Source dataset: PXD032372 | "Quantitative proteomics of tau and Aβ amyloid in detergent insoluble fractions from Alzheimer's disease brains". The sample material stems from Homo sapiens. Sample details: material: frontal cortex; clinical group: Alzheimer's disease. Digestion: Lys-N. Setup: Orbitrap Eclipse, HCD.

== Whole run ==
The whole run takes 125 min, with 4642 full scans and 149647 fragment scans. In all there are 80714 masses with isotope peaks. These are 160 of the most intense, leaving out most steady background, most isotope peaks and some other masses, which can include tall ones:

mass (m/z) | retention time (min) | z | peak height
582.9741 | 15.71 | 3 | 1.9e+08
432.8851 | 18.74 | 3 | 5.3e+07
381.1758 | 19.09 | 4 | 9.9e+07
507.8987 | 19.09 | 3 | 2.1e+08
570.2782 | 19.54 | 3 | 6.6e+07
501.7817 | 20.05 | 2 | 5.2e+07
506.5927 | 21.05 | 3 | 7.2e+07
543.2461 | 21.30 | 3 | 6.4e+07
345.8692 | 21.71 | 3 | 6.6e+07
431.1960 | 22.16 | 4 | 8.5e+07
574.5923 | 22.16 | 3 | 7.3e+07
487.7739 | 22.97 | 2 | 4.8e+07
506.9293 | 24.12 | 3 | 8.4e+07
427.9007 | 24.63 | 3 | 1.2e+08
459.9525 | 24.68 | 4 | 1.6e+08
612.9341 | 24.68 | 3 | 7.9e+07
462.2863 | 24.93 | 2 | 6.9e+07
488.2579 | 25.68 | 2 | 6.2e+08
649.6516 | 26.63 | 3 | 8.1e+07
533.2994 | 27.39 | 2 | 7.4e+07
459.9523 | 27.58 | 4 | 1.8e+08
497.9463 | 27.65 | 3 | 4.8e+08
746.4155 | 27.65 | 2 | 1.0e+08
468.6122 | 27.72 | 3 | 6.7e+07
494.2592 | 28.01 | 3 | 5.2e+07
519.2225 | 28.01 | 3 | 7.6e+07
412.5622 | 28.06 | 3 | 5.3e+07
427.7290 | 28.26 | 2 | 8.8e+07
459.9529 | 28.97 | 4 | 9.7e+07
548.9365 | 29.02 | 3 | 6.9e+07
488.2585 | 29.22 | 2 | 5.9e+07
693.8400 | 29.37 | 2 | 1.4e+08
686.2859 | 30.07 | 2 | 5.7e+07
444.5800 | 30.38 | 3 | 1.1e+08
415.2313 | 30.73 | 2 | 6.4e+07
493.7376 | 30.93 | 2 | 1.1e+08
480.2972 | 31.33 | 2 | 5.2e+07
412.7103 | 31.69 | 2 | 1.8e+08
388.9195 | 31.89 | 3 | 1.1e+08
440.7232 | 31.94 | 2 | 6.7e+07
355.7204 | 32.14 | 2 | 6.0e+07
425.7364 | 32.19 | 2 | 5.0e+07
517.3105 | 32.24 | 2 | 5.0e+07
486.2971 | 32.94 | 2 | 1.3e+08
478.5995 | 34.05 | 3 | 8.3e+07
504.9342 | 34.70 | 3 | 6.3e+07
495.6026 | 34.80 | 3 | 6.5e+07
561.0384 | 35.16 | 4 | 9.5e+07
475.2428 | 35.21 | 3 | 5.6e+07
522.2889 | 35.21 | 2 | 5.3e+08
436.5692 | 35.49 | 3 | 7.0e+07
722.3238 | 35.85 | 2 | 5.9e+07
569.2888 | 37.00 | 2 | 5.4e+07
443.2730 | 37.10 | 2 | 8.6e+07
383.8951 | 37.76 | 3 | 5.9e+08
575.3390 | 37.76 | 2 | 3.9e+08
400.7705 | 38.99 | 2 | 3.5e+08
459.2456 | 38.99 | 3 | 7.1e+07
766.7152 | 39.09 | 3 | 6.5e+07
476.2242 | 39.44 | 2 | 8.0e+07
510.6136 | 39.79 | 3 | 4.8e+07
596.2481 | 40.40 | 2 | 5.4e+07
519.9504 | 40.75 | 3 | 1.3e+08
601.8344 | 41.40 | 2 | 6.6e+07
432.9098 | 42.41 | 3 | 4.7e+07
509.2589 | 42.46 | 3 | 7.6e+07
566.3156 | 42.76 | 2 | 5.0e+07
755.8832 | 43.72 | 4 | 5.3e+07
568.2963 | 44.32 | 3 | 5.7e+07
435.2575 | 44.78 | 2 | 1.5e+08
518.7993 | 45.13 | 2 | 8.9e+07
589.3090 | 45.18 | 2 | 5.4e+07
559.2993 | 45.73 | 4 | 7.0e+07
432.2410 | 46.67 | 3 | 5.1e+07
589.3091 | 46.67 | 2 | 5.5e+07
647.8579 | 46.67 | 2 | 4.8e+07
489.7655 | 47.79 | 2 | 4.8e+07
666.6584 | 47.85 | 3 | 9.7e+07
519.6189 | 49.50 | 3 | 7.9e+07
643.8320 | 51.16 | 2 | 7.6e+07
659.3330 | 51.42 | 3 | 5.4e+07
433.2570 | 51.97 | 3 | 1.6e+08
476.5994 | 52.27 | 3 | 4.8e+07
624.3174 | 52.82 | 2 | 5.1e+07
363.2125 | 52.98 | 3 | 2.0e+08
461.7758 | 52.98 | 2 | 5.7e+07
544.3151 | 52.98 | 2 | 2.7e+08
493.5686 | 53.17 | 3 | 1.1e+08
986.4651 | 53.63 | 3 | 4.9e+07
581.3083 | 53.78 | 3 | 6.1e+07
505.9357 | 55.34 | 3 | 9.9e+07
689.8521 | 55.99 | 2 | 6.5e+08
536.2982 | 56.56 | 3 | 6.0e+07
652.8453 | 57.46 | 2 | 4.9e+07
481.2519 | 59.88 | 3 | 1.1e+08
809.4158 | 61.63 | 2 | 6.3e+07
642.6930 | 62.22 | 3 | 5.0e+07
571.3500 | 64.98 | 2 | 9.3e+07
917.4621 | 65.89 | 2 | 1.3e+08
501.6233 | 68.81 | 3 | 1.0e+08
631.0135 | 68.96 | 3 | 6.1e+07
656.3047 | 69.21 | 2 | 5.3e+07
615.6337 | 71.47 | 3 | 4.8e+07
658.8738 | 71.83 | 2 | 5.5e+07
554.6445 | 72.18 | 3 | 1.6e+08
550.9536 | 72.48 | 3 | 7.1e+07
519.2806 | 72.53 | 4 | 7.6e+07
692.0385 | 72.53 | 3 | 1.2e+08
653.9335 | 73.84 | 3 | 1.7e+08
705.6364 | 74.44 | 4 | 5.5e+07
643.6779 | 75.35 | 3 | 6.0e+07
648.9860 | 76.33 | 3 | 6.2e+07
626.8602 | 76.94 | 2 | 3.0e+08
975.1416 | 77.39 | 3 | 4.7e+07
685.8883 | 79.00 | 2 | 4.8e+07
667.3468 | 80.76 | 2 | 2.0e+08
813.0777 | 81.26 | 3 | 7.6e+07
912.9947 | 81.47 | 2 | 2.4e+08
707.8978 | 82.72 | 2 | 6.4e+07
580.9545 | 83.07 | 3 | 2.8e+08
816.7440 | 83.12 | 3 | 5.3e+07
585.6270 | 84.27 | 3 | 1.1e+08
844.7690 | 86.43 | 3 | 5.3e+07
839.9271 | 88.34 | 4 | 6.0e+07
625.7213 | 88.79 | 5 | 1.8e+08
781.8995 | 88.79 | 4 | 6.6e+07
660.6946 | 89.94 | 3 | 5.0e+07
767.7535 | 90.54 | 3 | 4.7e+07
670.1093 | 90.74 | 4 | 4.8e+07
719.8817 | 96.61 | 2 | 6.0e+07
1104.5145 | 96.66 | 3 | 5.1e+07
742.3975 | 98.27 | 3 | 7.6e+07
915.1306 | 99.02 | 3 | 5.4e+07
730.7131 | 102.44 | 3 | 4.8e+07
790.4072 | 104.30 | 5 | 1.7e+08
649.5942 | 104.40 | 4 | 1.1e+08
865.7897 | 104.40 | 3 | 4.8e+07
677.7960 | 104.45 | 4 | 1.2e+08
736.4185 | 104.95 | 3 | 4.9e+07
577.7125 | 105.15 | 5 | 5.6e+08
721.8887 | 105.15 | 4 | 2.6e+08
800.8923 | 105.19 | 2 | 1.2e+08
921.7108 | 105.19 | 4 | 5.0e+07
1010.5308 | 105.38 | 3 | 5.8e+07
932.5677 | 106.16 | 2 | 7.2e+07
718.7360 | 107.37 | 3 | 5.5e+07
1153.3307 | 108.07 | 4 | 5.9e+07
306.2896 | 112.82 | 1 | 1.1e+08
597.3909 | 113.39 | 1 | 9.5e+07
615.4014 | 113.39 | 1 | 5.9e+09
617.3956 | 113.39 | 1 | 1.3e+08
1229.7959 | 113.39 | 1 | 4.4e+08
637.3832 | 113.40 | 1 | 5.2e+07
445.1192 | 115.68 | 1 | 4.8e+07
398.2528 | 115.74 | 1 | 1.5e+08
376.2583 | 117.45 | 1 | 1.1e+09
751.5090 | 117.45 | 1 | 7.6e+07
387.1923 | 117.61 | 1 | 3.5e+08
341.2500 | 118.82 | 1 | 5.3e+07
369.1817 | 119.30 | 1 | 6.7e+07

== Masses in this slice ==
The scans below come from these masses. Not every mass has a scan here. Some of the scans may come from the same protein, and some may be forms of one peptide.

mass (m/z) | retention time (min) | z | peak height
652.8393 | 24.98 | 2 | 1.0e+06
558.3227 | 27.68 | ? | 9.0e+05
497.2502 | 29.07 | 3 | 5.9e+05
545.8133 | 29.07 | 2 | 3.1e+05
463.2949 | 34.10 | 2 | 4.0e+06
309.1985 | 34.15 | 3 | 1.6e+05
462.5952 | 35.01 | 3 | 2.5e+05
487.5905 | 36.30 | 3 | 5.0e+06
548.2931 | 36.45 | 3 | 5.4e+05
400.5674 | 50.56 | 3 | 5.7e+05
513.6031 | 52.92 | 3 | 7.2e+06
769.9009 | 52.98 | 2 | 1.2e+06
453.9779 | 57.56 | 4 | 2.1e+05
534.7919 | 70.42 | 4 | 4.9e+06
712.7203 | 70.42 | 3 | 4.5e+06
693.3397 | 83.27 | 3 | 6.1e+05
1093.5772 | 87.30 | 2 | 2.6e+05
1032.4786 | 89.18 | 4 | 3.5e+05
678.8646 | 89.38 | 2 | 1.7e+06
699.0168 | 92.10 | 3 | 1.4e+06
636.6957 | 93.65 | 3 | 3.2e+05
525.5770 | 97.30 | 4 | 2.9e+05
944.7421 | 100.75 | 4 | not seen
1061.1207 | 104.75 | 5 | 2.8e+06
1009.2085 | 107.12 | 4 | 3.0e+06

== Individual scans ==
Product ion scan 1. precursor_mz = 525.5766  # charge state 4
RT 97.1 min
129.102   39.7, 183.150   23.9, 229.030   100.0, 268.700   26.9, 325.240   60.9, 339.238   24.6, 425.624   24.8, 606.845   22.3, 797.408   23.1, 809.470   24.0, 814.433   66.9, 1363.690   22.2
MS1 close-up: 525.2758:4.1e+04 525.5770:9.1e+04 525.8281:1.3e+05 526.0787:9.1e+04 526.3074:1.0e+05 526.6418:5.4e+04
Peak identities: 129.102: b2++, 339.238: b6++, 606.845: y11++, 797.408: y7-NH3, 814.433: y7
Best candidate: KKLPPLPLTLALGAFLNHR
Posterior probability: 0.60

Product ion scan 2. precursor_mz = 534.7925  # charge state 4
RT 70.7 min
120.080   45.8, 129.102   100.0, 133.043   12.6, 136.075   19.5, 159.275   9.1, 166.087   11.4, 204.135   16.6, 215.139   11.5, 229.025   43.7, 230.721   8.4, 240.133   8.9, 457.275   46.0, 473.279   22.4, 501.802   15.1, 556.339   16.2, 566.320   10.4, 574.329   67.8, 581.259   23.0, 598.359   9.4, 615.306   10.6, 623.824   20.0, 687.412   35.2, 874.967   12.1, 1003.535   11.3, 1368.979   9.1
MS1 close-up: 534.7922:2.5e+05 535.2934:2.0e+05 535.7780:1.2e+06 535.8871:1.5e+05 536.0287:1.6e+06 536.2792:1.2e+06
Peak identities: 133.043: Imm-C(cam), 136.075: Imm-Y, 240.133: b2-H2O, 473.279: y4, 501.802: b9++, 566.320: b10++, 574.329: y5, 598.359: b6, 687.412: y6
Best candidate: KEIGAVKYLEC[+57.0215]SALTQRGL
Posterior probability: 0.90

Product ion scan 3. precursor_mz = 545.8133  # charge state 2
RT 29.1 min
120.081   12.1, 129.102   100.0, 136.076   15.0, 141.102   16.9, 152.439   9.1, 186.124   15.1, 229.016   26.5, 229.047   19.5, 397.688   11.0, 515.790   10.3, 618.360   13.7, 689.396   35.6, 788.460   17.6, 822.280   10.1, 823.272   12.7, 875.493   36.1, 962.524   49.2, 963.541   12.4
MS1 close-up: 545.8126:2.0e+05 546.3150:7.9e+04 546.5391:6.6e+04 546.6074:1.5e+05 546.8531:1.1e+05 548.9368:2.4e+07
Peak identities: 618.360: y6, 689.396: y7, 788.460: y8, 875.493: y9, 962.524: y10
Best candidate: KSSVASLVGRS
Posterior probability: 0.99

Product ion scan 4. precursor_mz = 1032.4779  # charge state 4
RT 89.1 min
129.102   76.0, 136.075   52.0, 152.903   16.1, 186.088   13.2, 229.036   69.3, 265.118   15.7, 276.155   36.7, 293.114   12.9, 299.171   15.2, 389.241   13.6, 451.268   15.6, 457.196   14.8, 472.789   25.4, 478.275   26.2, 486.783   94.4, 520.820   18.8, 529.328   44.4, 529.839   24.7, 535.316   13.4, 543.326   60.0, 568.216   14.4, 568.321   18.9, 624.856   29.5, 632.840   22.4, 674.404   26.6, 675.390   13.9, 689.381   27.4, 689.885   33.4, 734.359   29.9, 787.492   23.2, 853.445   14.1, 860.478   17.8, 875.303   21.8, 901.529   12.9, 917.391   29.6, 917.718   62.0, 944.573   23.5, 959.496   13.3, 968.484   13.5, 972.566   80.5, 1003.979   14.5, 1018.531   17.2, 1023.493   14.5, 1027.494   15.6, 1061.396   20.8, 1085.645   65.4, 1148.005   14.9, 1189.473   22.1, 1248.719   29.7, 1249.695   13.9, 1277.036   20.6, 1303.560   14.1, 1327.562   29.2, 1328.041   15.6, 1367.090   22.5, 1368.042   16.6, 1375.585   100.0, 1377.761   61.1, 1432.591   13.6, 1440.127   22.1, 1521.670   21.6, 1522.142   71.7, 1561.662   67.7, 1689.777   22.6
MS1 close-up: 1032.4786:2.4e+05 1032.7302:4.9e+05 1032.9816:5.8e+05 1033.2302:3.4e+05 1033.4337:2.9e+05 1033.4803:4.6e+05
Peak identities: 136.075: Imm-Y, 186.088: internal NA, 265.118: internal YE-CO, 276.155: y2, 293.114: internal YE, 299.171: internal INA, 389.241: y3, 451.268: b7++, 457.196: internal EPTE, 478.275: b8-NH3++, 486.783: b8++, 543.326: b9++, 624.856: b10++, 674.404: b5, 689.381: b11++, 689.885: b11++ M+1, 734.359: y6, 787.492: b6, 901.529: b7, 917.391: y22+++, 917.718: y22+++ M+1, 944.573: a8, 972.566: b8, 1085.645: b9, 1248.719: b10, 1367.090: y22-NH3++, 1375.585: y22++, 1377.761: b11, 1440.127: y23++, 1561.662: y13, 1689.777: y14
Best candidate: KRFEIINAIYEPTEEEC[+57.0215]EWKPDEEDEISEELKE
Posterior probability: 0.90

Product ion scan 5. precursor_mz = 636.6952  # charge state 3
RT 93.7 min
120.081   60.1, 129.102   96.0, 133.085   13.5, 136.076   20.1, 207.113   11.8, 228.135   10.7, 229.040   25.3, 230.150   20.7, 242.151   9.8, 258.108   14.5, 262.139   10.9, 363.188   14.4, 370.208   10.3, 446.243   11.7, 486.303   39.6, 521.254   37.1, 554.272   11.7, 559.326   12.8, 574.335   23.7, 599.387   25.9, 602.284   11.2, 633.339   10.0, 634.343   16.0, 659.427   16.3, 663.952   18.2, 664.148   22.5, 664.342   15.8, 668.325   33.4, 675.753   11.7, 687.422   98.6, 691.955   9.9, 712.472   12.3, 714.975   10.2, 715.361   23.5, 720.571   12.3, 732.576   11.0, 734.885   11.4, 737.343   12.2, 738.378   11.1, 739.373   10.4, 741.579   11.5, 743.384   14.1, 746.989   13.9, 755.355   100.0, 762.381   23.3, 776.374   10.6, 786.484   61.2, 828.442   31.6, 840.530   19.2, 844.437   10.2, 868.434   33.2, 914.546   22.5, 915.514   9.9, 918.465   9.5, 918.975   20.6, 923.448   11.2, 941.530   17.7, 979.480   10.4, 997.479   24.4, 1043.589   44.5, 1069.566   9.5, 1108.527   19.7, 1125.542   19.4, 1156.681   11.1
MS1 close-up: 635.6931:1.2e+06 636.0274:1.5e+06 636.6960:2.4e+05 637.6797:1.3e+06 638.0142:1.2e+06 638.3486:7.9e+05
Peak identities: -
Best candidate: no peptide assigned

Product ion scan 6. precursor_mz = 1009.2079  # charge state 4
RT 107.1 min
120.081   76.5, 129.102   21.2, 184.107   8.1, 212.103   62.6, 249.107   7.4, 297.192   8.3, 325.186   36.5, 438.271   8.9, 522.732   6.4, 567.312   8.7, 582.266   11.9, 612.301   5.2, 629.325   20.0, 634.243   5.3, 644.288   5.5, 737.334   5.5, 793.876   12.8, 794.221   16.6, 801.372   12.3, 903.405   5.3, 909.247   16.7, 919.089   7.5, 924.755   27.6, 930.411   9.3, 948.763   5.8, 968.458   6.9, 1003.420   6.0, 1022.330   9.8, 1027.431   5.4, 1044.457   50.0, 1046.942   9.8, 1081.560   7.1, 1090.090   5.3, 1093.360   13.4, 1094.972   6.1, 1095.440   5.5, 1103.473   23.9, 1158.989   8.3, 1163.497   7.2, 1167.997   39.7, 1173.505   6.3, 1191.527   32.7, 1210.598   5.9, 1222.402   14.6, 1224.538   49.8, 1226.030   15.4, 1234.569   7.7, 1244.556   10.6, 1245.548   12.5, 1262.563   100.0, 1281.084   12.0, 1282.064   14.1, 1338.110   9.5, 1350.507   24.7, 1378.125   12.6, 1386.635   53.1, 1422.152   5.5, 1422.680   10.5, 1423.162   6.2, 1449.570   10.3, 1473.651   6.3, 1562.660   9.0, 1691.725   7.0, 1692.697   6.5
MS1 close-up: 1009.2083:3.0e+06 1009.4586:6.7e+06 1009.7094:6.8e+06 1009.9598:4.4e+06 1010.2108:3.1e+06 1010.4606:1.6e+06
Peak identities: -
Best candidate: unidentified

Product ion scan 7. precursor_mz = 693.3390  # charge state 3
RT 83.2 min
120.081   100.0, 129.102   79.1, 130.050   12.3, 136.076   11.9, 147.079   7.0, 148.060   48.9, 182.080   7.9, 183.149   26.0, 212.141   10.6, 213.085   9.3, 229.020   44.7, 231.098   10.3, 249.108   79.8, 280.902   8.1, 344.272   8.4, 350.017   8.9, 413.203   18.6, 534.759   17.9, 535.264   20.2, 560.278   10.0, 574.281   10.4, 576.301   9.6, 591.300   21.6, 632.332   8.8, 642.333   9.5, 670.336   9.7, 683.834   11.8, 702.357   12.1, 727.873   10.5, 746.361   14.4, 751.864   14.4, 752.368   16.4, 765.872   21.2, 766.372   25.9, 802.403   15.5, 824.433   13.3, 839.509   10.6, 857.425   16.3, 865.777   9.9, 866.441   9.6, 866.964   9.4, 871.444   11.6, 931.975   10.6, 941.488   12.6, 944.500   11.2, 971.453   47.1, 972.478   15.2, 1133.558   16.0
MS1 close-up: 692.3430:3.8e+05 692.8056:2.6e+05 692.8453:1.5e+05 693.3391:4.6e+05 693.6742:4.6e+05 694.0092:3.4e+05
Peak identities: 120.081: b2-H2O++, 130.050: y1-H2O, 148.060: y1, 231.098: y2-H2O, 249.108: y2, 413.203: b7-NH3++, 534.759: b9++, 535.264: b9++ M+1, 591.300: b10++, 642.333: a5, 670.336: b5, 765.872: b13++, 766.372: b13++ M+1, 971.453: b8
Best candidate: KQFHETAEPISDFLSVTE
Posterior probability: 0.90

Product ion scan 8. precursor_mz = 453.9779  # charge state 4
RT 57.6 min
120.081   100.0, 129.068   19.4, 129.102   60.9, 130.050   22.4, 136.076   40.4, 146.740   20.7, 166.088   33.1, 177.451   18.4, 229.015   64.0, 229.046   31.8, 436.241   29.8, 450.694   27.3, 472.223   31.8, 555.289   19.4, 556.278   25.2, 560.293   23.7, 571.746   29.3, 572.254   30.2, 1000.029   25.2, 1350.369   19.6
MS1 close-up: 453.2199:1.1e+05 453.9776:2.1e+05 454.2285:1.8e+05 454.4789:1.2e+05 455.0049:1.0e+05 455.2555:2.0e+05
Peak identities: -
Best candidate: unidentified

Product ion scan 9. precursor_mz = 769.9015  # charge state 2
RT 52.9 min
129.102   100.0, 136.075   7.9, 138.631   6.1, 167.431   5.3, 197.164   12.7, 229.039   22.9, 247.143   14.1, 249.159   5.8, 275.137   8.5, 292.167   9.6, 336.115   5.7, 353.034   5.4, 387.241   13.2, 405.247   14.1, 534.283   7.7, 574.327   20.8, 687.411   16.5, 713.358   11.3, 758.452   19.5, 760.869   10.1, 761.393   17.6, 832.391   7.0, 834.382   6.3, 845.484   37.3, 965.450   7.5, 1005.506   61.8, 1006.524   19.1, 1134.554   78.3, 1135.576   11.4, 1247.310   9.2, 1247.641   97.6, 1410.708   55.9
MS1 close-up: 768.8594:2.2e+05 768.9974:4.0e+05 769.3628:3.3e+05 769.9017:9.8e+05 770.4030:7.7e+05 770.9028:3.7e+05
Peak identities: 136.075: Imm-Y, 275.137: b2-NH3, 292.167: b2, 387.241: b3-H2O, 405.247: b3, 534.283: b4, 574.327: y5, 687.411: y6, 758.452: y7, 761.393: prec-NH3++, 834.382: b7-H2O, 845.484: y8, 1005.506: y9, 1134.554: y10, 1247.641: y11, 1410.708: y12
Best candidate: KYLEC[+57.0215]SALTQRGL
Posterior probability: 0.99

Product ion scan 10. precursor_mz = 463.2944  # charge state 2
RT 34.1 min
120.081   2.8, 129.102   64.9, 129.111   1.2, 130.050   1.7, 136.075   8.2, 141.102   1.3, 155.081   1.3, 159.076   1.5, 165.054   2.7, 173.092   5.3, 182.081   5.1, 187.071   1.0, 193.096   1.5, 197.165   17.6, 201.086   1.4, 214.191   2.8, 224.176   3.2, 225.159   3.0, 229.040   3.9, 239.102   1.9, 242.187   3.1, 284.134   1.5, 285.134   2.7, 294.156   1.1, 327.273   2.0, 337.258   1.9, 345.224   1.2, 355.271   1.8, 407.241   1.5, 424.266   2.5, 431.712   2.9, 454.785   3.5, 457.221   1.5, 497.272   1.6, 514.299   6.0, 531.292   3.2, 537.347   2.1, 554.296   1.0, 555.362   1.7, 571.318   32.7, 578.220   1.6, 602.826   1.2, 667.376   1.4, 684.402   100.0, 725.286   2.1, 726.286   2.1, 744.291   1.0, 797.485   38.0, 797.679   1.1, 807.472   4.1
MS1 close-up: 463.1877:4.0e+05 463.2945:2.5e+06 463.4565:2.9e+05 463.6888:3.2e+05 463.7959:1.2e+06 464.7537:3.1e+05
Peak identities: 130.050: y1-H2O, 155.081: internal GP, 214.191: a2, 224.176: b2-H2O, 225.159: b2-NH3, 242.187: b2, 327.273: a3, 337.258: b3-H2O, 355.271: b3, 424.266: internal LGPR, 454.785: prec-NH3++, 497.272: y4-NH3, 514.299: y4, 554.296: y5-NH3, 571.318: y5, 667.376: y6-NH3, 684.402: y6, 797.485: y7
Best candidate: KILGPRLE
Posterior probability: 0.99

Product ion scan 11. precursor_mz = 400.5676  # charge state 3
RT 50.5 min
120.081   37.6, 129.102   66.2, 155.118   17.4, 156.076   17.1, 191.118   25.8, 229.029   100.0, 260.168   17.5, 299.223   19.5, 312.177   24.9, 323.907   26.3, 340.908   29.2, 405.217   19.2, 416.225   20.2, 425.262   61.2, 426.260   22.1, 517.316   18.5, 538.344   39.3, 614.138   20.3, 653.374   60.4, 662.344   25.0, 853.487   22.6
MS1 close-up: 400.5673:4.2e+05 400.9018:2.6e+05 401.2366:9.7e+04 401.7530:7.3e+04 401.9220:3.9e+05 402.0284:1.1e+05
Peak identities: 120.081: Imm-F, 156.076: y1, 312.177: y2, 416.225: b4-H2O, 425.262: y3, 538.344: y4, 653.374: y5, 662.344: b6, 853.487: y7
Best candidate: KAFSIDIIRH
Posterior probability: 0.99

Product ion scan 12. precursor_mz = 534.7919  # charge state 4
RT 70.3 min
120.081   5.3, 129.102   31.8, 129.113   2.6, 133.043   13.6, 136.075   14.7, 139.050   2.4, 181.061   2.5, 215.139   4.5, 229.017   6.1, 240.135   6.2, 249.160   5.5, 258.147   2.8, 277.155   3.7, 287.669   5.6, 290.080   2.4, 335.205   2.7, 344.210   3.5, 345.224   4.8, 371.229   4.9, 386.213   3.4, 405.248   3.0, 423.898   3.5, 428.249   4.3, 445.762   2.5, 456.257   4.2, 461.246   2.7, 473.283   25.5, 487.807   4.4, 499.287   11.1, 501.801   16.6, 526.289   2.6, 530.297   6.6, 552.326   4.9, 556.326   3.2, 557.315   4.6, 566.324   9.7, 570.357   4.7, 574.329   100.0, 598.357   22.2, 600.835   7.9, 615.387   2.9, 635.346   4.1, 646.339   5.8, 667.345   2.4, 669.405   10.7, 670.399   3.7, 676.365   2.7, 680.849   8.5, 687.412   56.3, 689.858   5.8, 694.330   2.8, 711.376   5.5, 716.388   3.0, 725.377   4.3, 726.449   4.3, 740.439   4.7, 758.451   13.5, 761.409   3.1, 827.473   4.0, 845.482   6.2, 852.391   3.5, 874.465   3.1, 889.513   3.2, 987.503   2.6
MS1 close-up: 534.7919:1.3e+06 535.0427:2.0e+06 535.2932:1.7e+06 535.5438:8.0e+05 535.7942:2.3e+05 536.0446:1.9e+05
The same precursor as scan 2 and at about the same time. Shared peaks include scan 2's b6, b9++, b10++, y4, y5 and y6.
Peak identities: 129.113: Imm-R, 133.043: Imm-C(cam), 136.075: Imm-Y, 215.139: internal LT, 240.135: b2-H2O, 249.160: internal YL-CO, 258.147: b2, 277.155: internal YL, 287.669: y5++, 290.080: internal EC[+57.0215], 335.205: y6-H2O++, 344.210: y6++, 345.224: y3, 371.229: b3, 386.213: internal TQR, 405.248: internal KYL, 428.249: b4, 456.257: y4-NH3, 473.283: y4, 499.287: b5, 501.801: b9++, 566.324: b10++, 570.357: a6, 574.329: y5, 598.357: b6, 646.339: b11++, 669.405: y6-H2O, 680.849: b12-H2O++, 687.412: y6, 689.858: b12++, 725.377: b13++, 726.449: b7, 740.439: y7-H2O, 758.451: y7, 827.473: y8-H2O, 845.482: y8, 874.465: y16-H2O++, 889.513: b8, 987.503: y9-H2O
Best candidate: KEIGAVKYLEC[+57.0215]SALTQRGL
Posterior probability: 0.99

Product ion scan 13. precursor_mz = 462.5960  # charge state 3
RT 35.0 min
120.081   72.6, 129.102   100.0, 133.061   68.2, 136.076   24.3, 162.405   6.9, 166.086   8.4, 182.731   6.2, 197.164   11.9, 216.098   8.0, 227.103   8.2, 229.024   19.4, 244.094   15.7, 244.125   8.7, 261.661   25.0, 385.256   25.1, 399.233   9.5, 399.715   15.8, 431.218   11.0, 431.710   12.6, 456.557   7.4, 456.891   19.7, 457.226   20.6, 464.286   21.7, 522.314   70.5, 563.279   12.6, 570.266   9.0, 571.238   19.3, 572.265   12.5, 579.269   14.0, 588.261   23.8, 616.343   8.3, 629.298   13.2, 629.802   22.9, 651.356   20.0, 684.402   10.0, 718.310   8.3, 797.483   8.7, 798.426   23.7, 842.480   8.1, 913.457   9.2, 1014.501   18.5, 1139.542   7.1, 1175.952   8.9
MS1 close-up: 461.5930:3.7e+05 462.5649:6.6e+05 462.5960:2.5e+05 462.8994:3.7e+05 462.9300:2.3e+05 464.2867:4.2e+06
Peak identities: 129.102: b2++, 133.061: y1, 385.256: b3, 842.480: b7
Best candidate: KKQISEQLNALN
Posterior probability: 0.90
Looks chimeric with: KDQTDFEHRIP [z=3] - 522.314: y4, 588.261: b5, 651.356: y5, 798.426: y6, 913.457: y7, 1014.501: y8

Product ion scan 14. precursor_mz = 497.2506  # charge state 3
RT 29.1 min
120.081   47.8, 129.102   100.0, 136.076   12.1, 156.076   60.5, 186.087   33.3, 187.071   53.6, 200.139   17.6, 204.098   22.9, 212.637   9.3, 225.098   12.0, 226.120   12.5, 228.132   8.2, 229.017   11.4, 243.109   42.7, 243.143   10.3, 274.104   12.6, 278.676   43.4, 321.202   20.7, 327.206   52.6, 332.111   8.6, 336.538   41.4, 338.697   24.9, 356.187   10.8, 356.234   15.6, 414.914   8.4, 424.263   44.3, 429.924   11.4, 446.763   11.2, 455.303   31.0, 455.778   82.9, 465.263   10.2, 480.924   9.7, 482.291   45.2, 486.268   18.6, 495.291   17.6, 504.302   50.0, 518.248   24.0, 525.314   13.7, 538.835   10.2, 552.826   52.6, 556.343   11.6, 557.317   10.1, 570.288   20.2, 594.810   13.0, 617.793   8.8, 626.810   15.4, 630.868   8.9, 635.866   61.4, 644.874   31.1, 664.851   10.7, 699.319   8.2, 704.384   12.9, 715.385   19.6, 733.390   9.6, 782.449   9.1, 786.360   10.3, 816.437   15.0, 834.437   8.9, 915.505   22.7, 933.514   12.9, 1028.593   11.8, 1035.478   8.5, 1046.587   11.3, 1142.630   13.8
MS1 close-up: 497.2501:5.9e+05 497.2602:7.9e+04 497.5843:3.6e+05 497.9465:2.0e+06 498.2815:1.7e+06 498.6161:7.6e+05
Peak identities: 120.081: Imm-F, 156.076: y1, 225.098: y2-H2O, 228.132: y4++, 243.109: y2, 356.187: y3, 518.248: b9++, 557.317: b5, 570.288: y5, 699.319: y6, 704.384: b6, 786.360: y7, 1035.478: b9
Best candidate: KRQGSFSEDVISH
Posterior probability: 0.99

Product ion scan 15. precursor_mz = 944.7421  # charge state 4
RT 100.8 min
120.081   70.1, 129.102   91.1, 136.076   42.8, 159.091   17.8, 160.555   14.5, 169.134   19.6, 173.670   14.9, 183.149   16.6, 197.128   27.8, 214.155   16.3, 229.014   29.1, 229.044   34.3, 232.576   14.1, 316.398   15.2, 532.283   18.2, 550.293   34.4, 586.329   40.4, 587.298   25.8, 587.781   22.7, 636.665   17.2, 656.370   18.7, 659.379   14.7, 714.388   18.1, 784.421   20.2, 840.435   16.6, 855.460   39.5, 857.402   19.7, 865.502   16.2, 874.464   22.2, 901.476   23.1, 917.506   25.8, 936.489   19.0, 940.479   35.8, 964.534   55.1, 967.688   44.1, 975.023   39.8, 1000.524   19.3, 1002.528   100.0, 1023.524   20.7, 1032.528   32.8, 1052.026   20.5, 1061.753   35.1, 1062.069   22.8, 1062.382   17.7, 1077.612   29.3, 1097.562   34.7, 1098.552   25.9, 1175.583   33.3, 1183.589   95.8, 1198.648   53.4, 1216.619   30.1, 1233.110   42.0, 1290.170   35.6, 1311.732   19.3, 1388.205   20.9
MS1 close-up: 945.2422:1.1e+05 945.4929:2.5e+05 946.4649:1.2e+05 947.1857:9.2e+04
Peak identities: 120.081: b2-H2O++, 169.134: internal PV-CO, 197.128: internal PV, 550.293: b10++, 586.329: y6, 656.370: b12++, 784.421: b7, 855.460: b8, 917.506: y18++, 940.479: prec-NH3++++, 964.534: y9, 1002.528: b9, 1023.524: y20-NH3++, 1077.612: y10, 1097.562: y21++, 1183.589: y23++, 1198.648: b11, 1216.619: y35+++, 1233.110: y24++, 1311.732: b12
Best candidate: KQLSPTEAFPVLVGDMDNSGSLNAQVIHQLGPGLRS
Posterior probability: 0.90

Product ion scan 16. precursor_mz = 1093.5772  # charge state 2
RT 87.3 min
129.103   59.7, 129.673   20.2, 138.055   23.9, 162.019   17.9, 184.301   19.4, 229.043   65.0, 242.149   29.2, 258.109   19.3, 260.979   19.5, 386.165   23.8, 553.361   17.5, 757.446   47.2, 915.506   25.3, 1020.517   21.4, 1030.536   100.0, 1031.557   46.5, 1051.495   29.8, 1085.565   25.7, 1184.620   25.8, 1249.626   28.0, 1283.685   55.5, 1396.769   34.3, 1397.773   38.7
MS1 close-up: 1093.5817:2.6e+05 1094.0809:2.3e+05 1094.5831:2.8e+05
Peak identities: 386.165: internal QEQ, 757.446: b7, 915.506: b9, 1030.536: b10, 1184.620: b12, 1283.685: b13, 1396.769: b14, 1397.773: b14 M+1
Best candidate: KLLSDTVASDPGVLQEQLATT
Posterior probability: 0.90

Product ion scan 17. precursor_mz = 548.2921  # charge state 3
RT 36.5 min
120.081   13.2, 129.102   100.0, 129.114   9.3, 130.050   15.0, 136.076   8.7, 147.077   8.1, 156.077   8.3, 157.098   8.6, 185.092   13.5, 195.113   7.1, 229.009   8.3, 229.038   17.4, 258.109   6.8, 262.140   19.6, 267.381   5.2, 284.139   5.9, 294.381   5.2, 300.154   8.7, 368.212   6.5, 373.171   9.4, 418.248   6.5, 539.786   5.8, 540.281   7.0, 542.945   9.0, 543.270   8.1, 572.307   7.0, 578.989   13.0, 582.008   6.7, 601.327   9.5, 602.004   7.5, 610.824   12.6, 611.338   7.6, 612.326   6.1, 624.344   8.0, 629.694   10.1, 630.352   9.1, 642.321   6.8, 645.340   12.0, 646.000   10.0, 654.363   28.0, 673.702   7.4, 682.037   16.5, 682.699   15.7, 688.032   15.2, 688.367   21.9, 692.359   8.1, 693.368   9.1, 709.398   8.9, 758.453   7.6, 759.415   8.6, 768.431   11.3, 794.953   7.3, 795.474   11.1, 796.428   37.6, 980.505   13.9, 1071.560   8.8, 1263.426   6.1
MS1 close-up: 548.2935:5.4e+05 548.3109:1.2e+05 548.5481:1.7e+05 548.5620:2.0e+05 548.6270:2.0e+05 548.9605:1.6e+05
Peak identities: 262.140: y2, 572.307: b5, 693.368: y13++, 758.453: y7, 980.505: b9-H2O, 1071.560: y10
Best candidate: KEGKEPSEIGNLVKD
Posterior probability: 0.90

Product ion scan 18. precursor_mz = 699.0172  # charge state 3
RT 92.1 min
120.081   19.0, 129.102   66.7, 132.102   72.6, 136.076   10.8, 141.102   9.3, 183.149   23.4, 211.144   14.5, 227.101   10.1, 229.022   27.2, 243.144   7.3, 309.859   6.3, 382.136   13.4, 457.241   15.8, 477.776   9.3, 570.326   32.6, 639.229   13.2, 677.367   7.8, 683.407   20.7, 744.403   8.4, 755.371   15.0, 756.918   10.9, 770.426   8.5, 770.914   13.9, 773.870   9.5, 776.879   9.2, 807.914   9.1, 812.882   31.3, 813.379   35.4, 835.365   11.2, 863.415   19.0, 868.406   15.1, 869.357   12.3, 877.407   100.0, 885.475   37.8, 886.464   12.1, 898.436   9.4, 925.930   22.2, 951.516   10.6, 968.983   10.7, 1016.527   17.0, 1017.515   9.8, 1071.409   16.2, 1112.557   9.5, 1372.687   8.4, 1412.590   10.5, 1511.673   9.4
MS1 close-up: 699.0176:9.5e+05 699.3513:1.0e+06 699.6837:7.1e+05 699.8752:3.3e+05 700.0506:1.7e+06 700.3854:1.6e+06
Peak identities: 132.102: y1, 183.149: internal PI-CO, 211.144: internal PI, 227.101: internal EP, 243.144: b2, 382.136: internal EHD, 457.241: b4, 570.326: b5, 683.407: b6, 755.371: b13++, 770.426: b7, 812.882: b14++, 813.379: b14++ M+1, 868.406: b15-H2O++, 877.407: b15++, 885.475: b8, 925.930: b16++, 1372.687: b12
Best candidate: KNVDLLSDMVQEHDEPIL
Posterior probability: 0.98

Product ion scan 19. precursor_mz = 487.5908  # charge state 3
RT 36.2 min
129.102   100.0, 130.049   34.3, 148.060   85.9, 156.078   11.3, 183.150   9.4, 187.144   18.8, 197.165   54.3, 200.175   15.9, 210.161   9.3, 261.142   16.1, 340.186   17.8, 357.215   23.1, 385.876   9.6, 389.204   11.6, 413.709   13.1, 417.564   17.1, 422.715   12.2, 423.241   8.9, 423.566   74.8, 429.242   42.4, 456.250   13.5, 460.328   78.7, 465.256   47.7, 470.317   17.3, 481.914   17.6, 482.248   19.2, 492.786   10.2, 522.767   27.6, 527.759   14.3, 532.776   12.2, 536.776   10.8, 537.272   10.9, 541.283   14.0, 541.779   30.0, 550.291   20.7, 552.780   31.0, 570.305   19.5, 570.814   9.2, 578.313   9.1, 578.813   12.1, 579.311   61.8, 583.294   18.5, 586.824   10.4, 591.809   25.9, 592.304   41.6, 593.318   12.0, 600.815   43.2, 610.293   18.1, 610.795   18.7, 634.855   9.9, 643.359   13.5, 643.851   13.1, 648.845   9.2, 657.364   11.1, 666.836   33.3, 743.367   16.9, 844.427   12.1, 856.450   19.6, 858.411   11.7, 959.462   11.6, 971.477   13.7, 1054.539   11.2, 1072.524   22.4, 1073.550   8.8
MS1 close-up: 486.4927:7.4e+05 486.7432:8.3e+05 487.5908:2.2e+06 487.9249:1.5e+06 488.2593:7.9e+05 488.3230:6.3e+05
Peak identities: 130.049: y1-H2O, 148.060: y1, 261.142: y2, 340.186: b3-NH3, 357.215: b3, 481.914: prec-NH3+++, 482.248: prec-NH3+++ M+1, 541.283: b9-H2O++, 541.779: b9-NH3++, 550.291: b9++, 552.780: y9++, 591.809: b10-H2O++, 592.304: b10-NH3++, 600.815: b10++, 610.293: y10++, 610.795: y10++ M+1, 648.845: b11-NH3++, 657.364: b11++, 666.836: y11++, 856.450: b7
Best candidate: KLDLRDDKDTIE
Posterior probability: 0.99

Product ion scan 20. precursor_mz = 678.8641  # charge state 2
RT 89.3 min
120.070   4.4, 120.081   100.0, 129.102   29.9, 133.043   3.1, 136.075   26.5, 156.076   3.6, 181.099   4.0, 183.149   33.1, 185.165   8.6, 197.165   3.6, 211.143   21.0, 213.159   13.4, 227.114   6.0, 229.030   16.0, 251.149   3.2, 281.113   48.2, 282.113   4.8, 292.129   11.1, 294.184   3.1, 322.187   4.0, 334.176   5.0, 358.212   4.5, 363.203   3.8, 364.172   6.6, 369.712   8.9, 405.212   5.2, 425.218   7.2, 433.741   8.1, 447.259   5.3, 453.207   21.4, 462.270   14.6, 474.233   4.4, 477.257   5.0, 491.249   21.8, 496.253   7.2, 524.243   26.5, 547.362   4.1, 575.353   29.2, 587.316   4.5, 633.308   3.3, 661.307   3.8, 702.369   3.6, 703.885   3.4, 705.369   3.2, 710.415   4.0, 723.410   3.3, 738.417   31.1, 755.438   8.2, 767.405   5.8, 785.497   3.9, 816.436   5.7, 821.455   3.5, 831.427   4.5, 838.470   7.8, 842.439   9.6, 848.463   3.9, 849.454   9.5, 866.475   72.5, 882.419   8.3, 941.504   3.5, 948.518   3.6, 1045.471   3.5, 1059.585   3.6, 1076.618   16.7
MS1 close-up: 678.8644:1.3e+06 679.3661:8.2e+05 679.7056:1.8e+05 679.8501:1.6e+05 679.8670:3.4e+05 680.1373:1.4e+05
Peak identities: 120.081: Imm-F, 136.075: Imm-Y, 183.149: internal PL-CO, 185.165: internal VL-CO, 211.143: internal PL, 213.159: internal VL, 281.113: y2, 292.129: internal YQ, 334.176: internal YAV, 358.212: internal PLF, 363.203: b3, 369.712: b6++, 405.212: internal LYQ, 433.741: b7++, 447.259: internal YAVL, 462.270: b4, 491.249: y4, 547.362: a5, 575.353: b5, 738.417: b6, 848.463: b7-H2O, 849.454: b7-NH3, 866.475: b7, 1059.585: b9-NH3, 1076.618: b9
Best candidate: KYAVLYQPLFD
Posterior probability: 0.99

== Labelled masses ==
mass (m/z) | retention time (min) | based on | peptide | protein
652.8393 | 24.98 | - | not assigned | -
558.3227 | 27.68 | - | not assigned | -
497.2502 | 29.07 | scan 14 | KRQGSFSEDVISH | MACF1
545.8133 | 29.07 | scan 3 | KSSVASLVGRS | MACF1
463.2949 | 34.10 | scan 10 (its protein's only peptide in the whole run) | KILGPRLE | TXN2 (rests on one peptide)
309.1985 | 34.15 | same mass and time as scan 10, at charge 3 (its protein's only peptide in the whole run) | KILGPRLE | TXN2 (rests on one peptide)
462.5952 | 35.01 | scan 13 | KKQISEQLNALN | MACF1
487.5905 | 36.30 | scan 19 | KLDLRDDKDTIE | RAC1 (or a close relative)
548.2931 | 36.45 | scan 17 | KEGKEPSEIGNLVKD | MACF1
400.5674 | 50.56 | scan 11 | KAFSIDIIRH | MACF1
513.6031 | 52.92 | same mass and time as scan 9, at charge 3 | KYLEC[+57.0215]SALTQRGL | RAC1 (or a close relative)
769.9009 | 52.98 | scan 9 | KYLEC[+57.0215]SALTQRGL | RAC1 (or a close relative)
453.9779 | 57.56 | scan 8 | not assigned | -
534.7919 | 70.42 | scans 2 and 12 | KEIGAVKYLEC[+57.0215]SALTQRGL | RAC1
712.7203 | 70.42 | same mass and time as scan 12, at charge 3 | KEIGAVKYLEC[+57.0215]SALTQRGL | RAC1
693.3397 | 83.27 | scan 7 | KQFHETAEPISDFLSVTE | MACF1
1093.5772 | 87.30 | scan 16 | KLLSDTVASDPGVLQEQLATT | MACF1
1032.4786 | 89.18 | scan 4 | KRFEIINAIYEPTEEEC[+57.0215]EWKPDEEDEISEELKE | NAP1L1
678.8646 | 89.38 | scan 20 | KYAVLYQPLFD | NAP1L1
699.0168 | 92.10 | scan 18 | KNVDLLSDMVQEHDEPIL | NAP1L1
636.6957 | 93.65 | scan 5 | not assigned | -
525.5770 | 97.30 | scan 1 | KKLPPLPLTLALGAFLNHR (uncertain) | TOMM40, if the peptide is right
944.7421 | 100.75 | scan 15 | KQLSPTEAFPVLVGDMDNSGSLNAQVIHQLGPGLRS | TOMM40
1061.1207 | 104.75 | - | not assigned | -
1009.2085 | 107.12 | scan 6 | not assigned | -

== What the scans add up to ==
- Scans 2, 9, 12 and 19: 3 peptides of Ras-related C3 botulinum toxin substrate 1 (RAC1, P63000). These scans cover residues 116-127 and 147-165 of its 192 residues. 2 of the peptides could also come from a close relative.
- Scans 3, 7, 11, 13, 14, 16 and 17: 7 peptides of Microtubule-actin cross-linking factor 1, isoforms 1/2/3/4/5 (MACF1, Q9UPN3). These scans cover residues 842-852, 1504-1515, 3923-3935, 3957-3971, 4024-4044, 5456-5473 and 5715-5724 of its 7388 residues.
- Scans 4, 18 and 20: 3 peptides of Nucleosome assembly protein 1-like 1 (NAP1L1, P55209). These scans cover residues 105-148 and 176-193 of its 391 residues.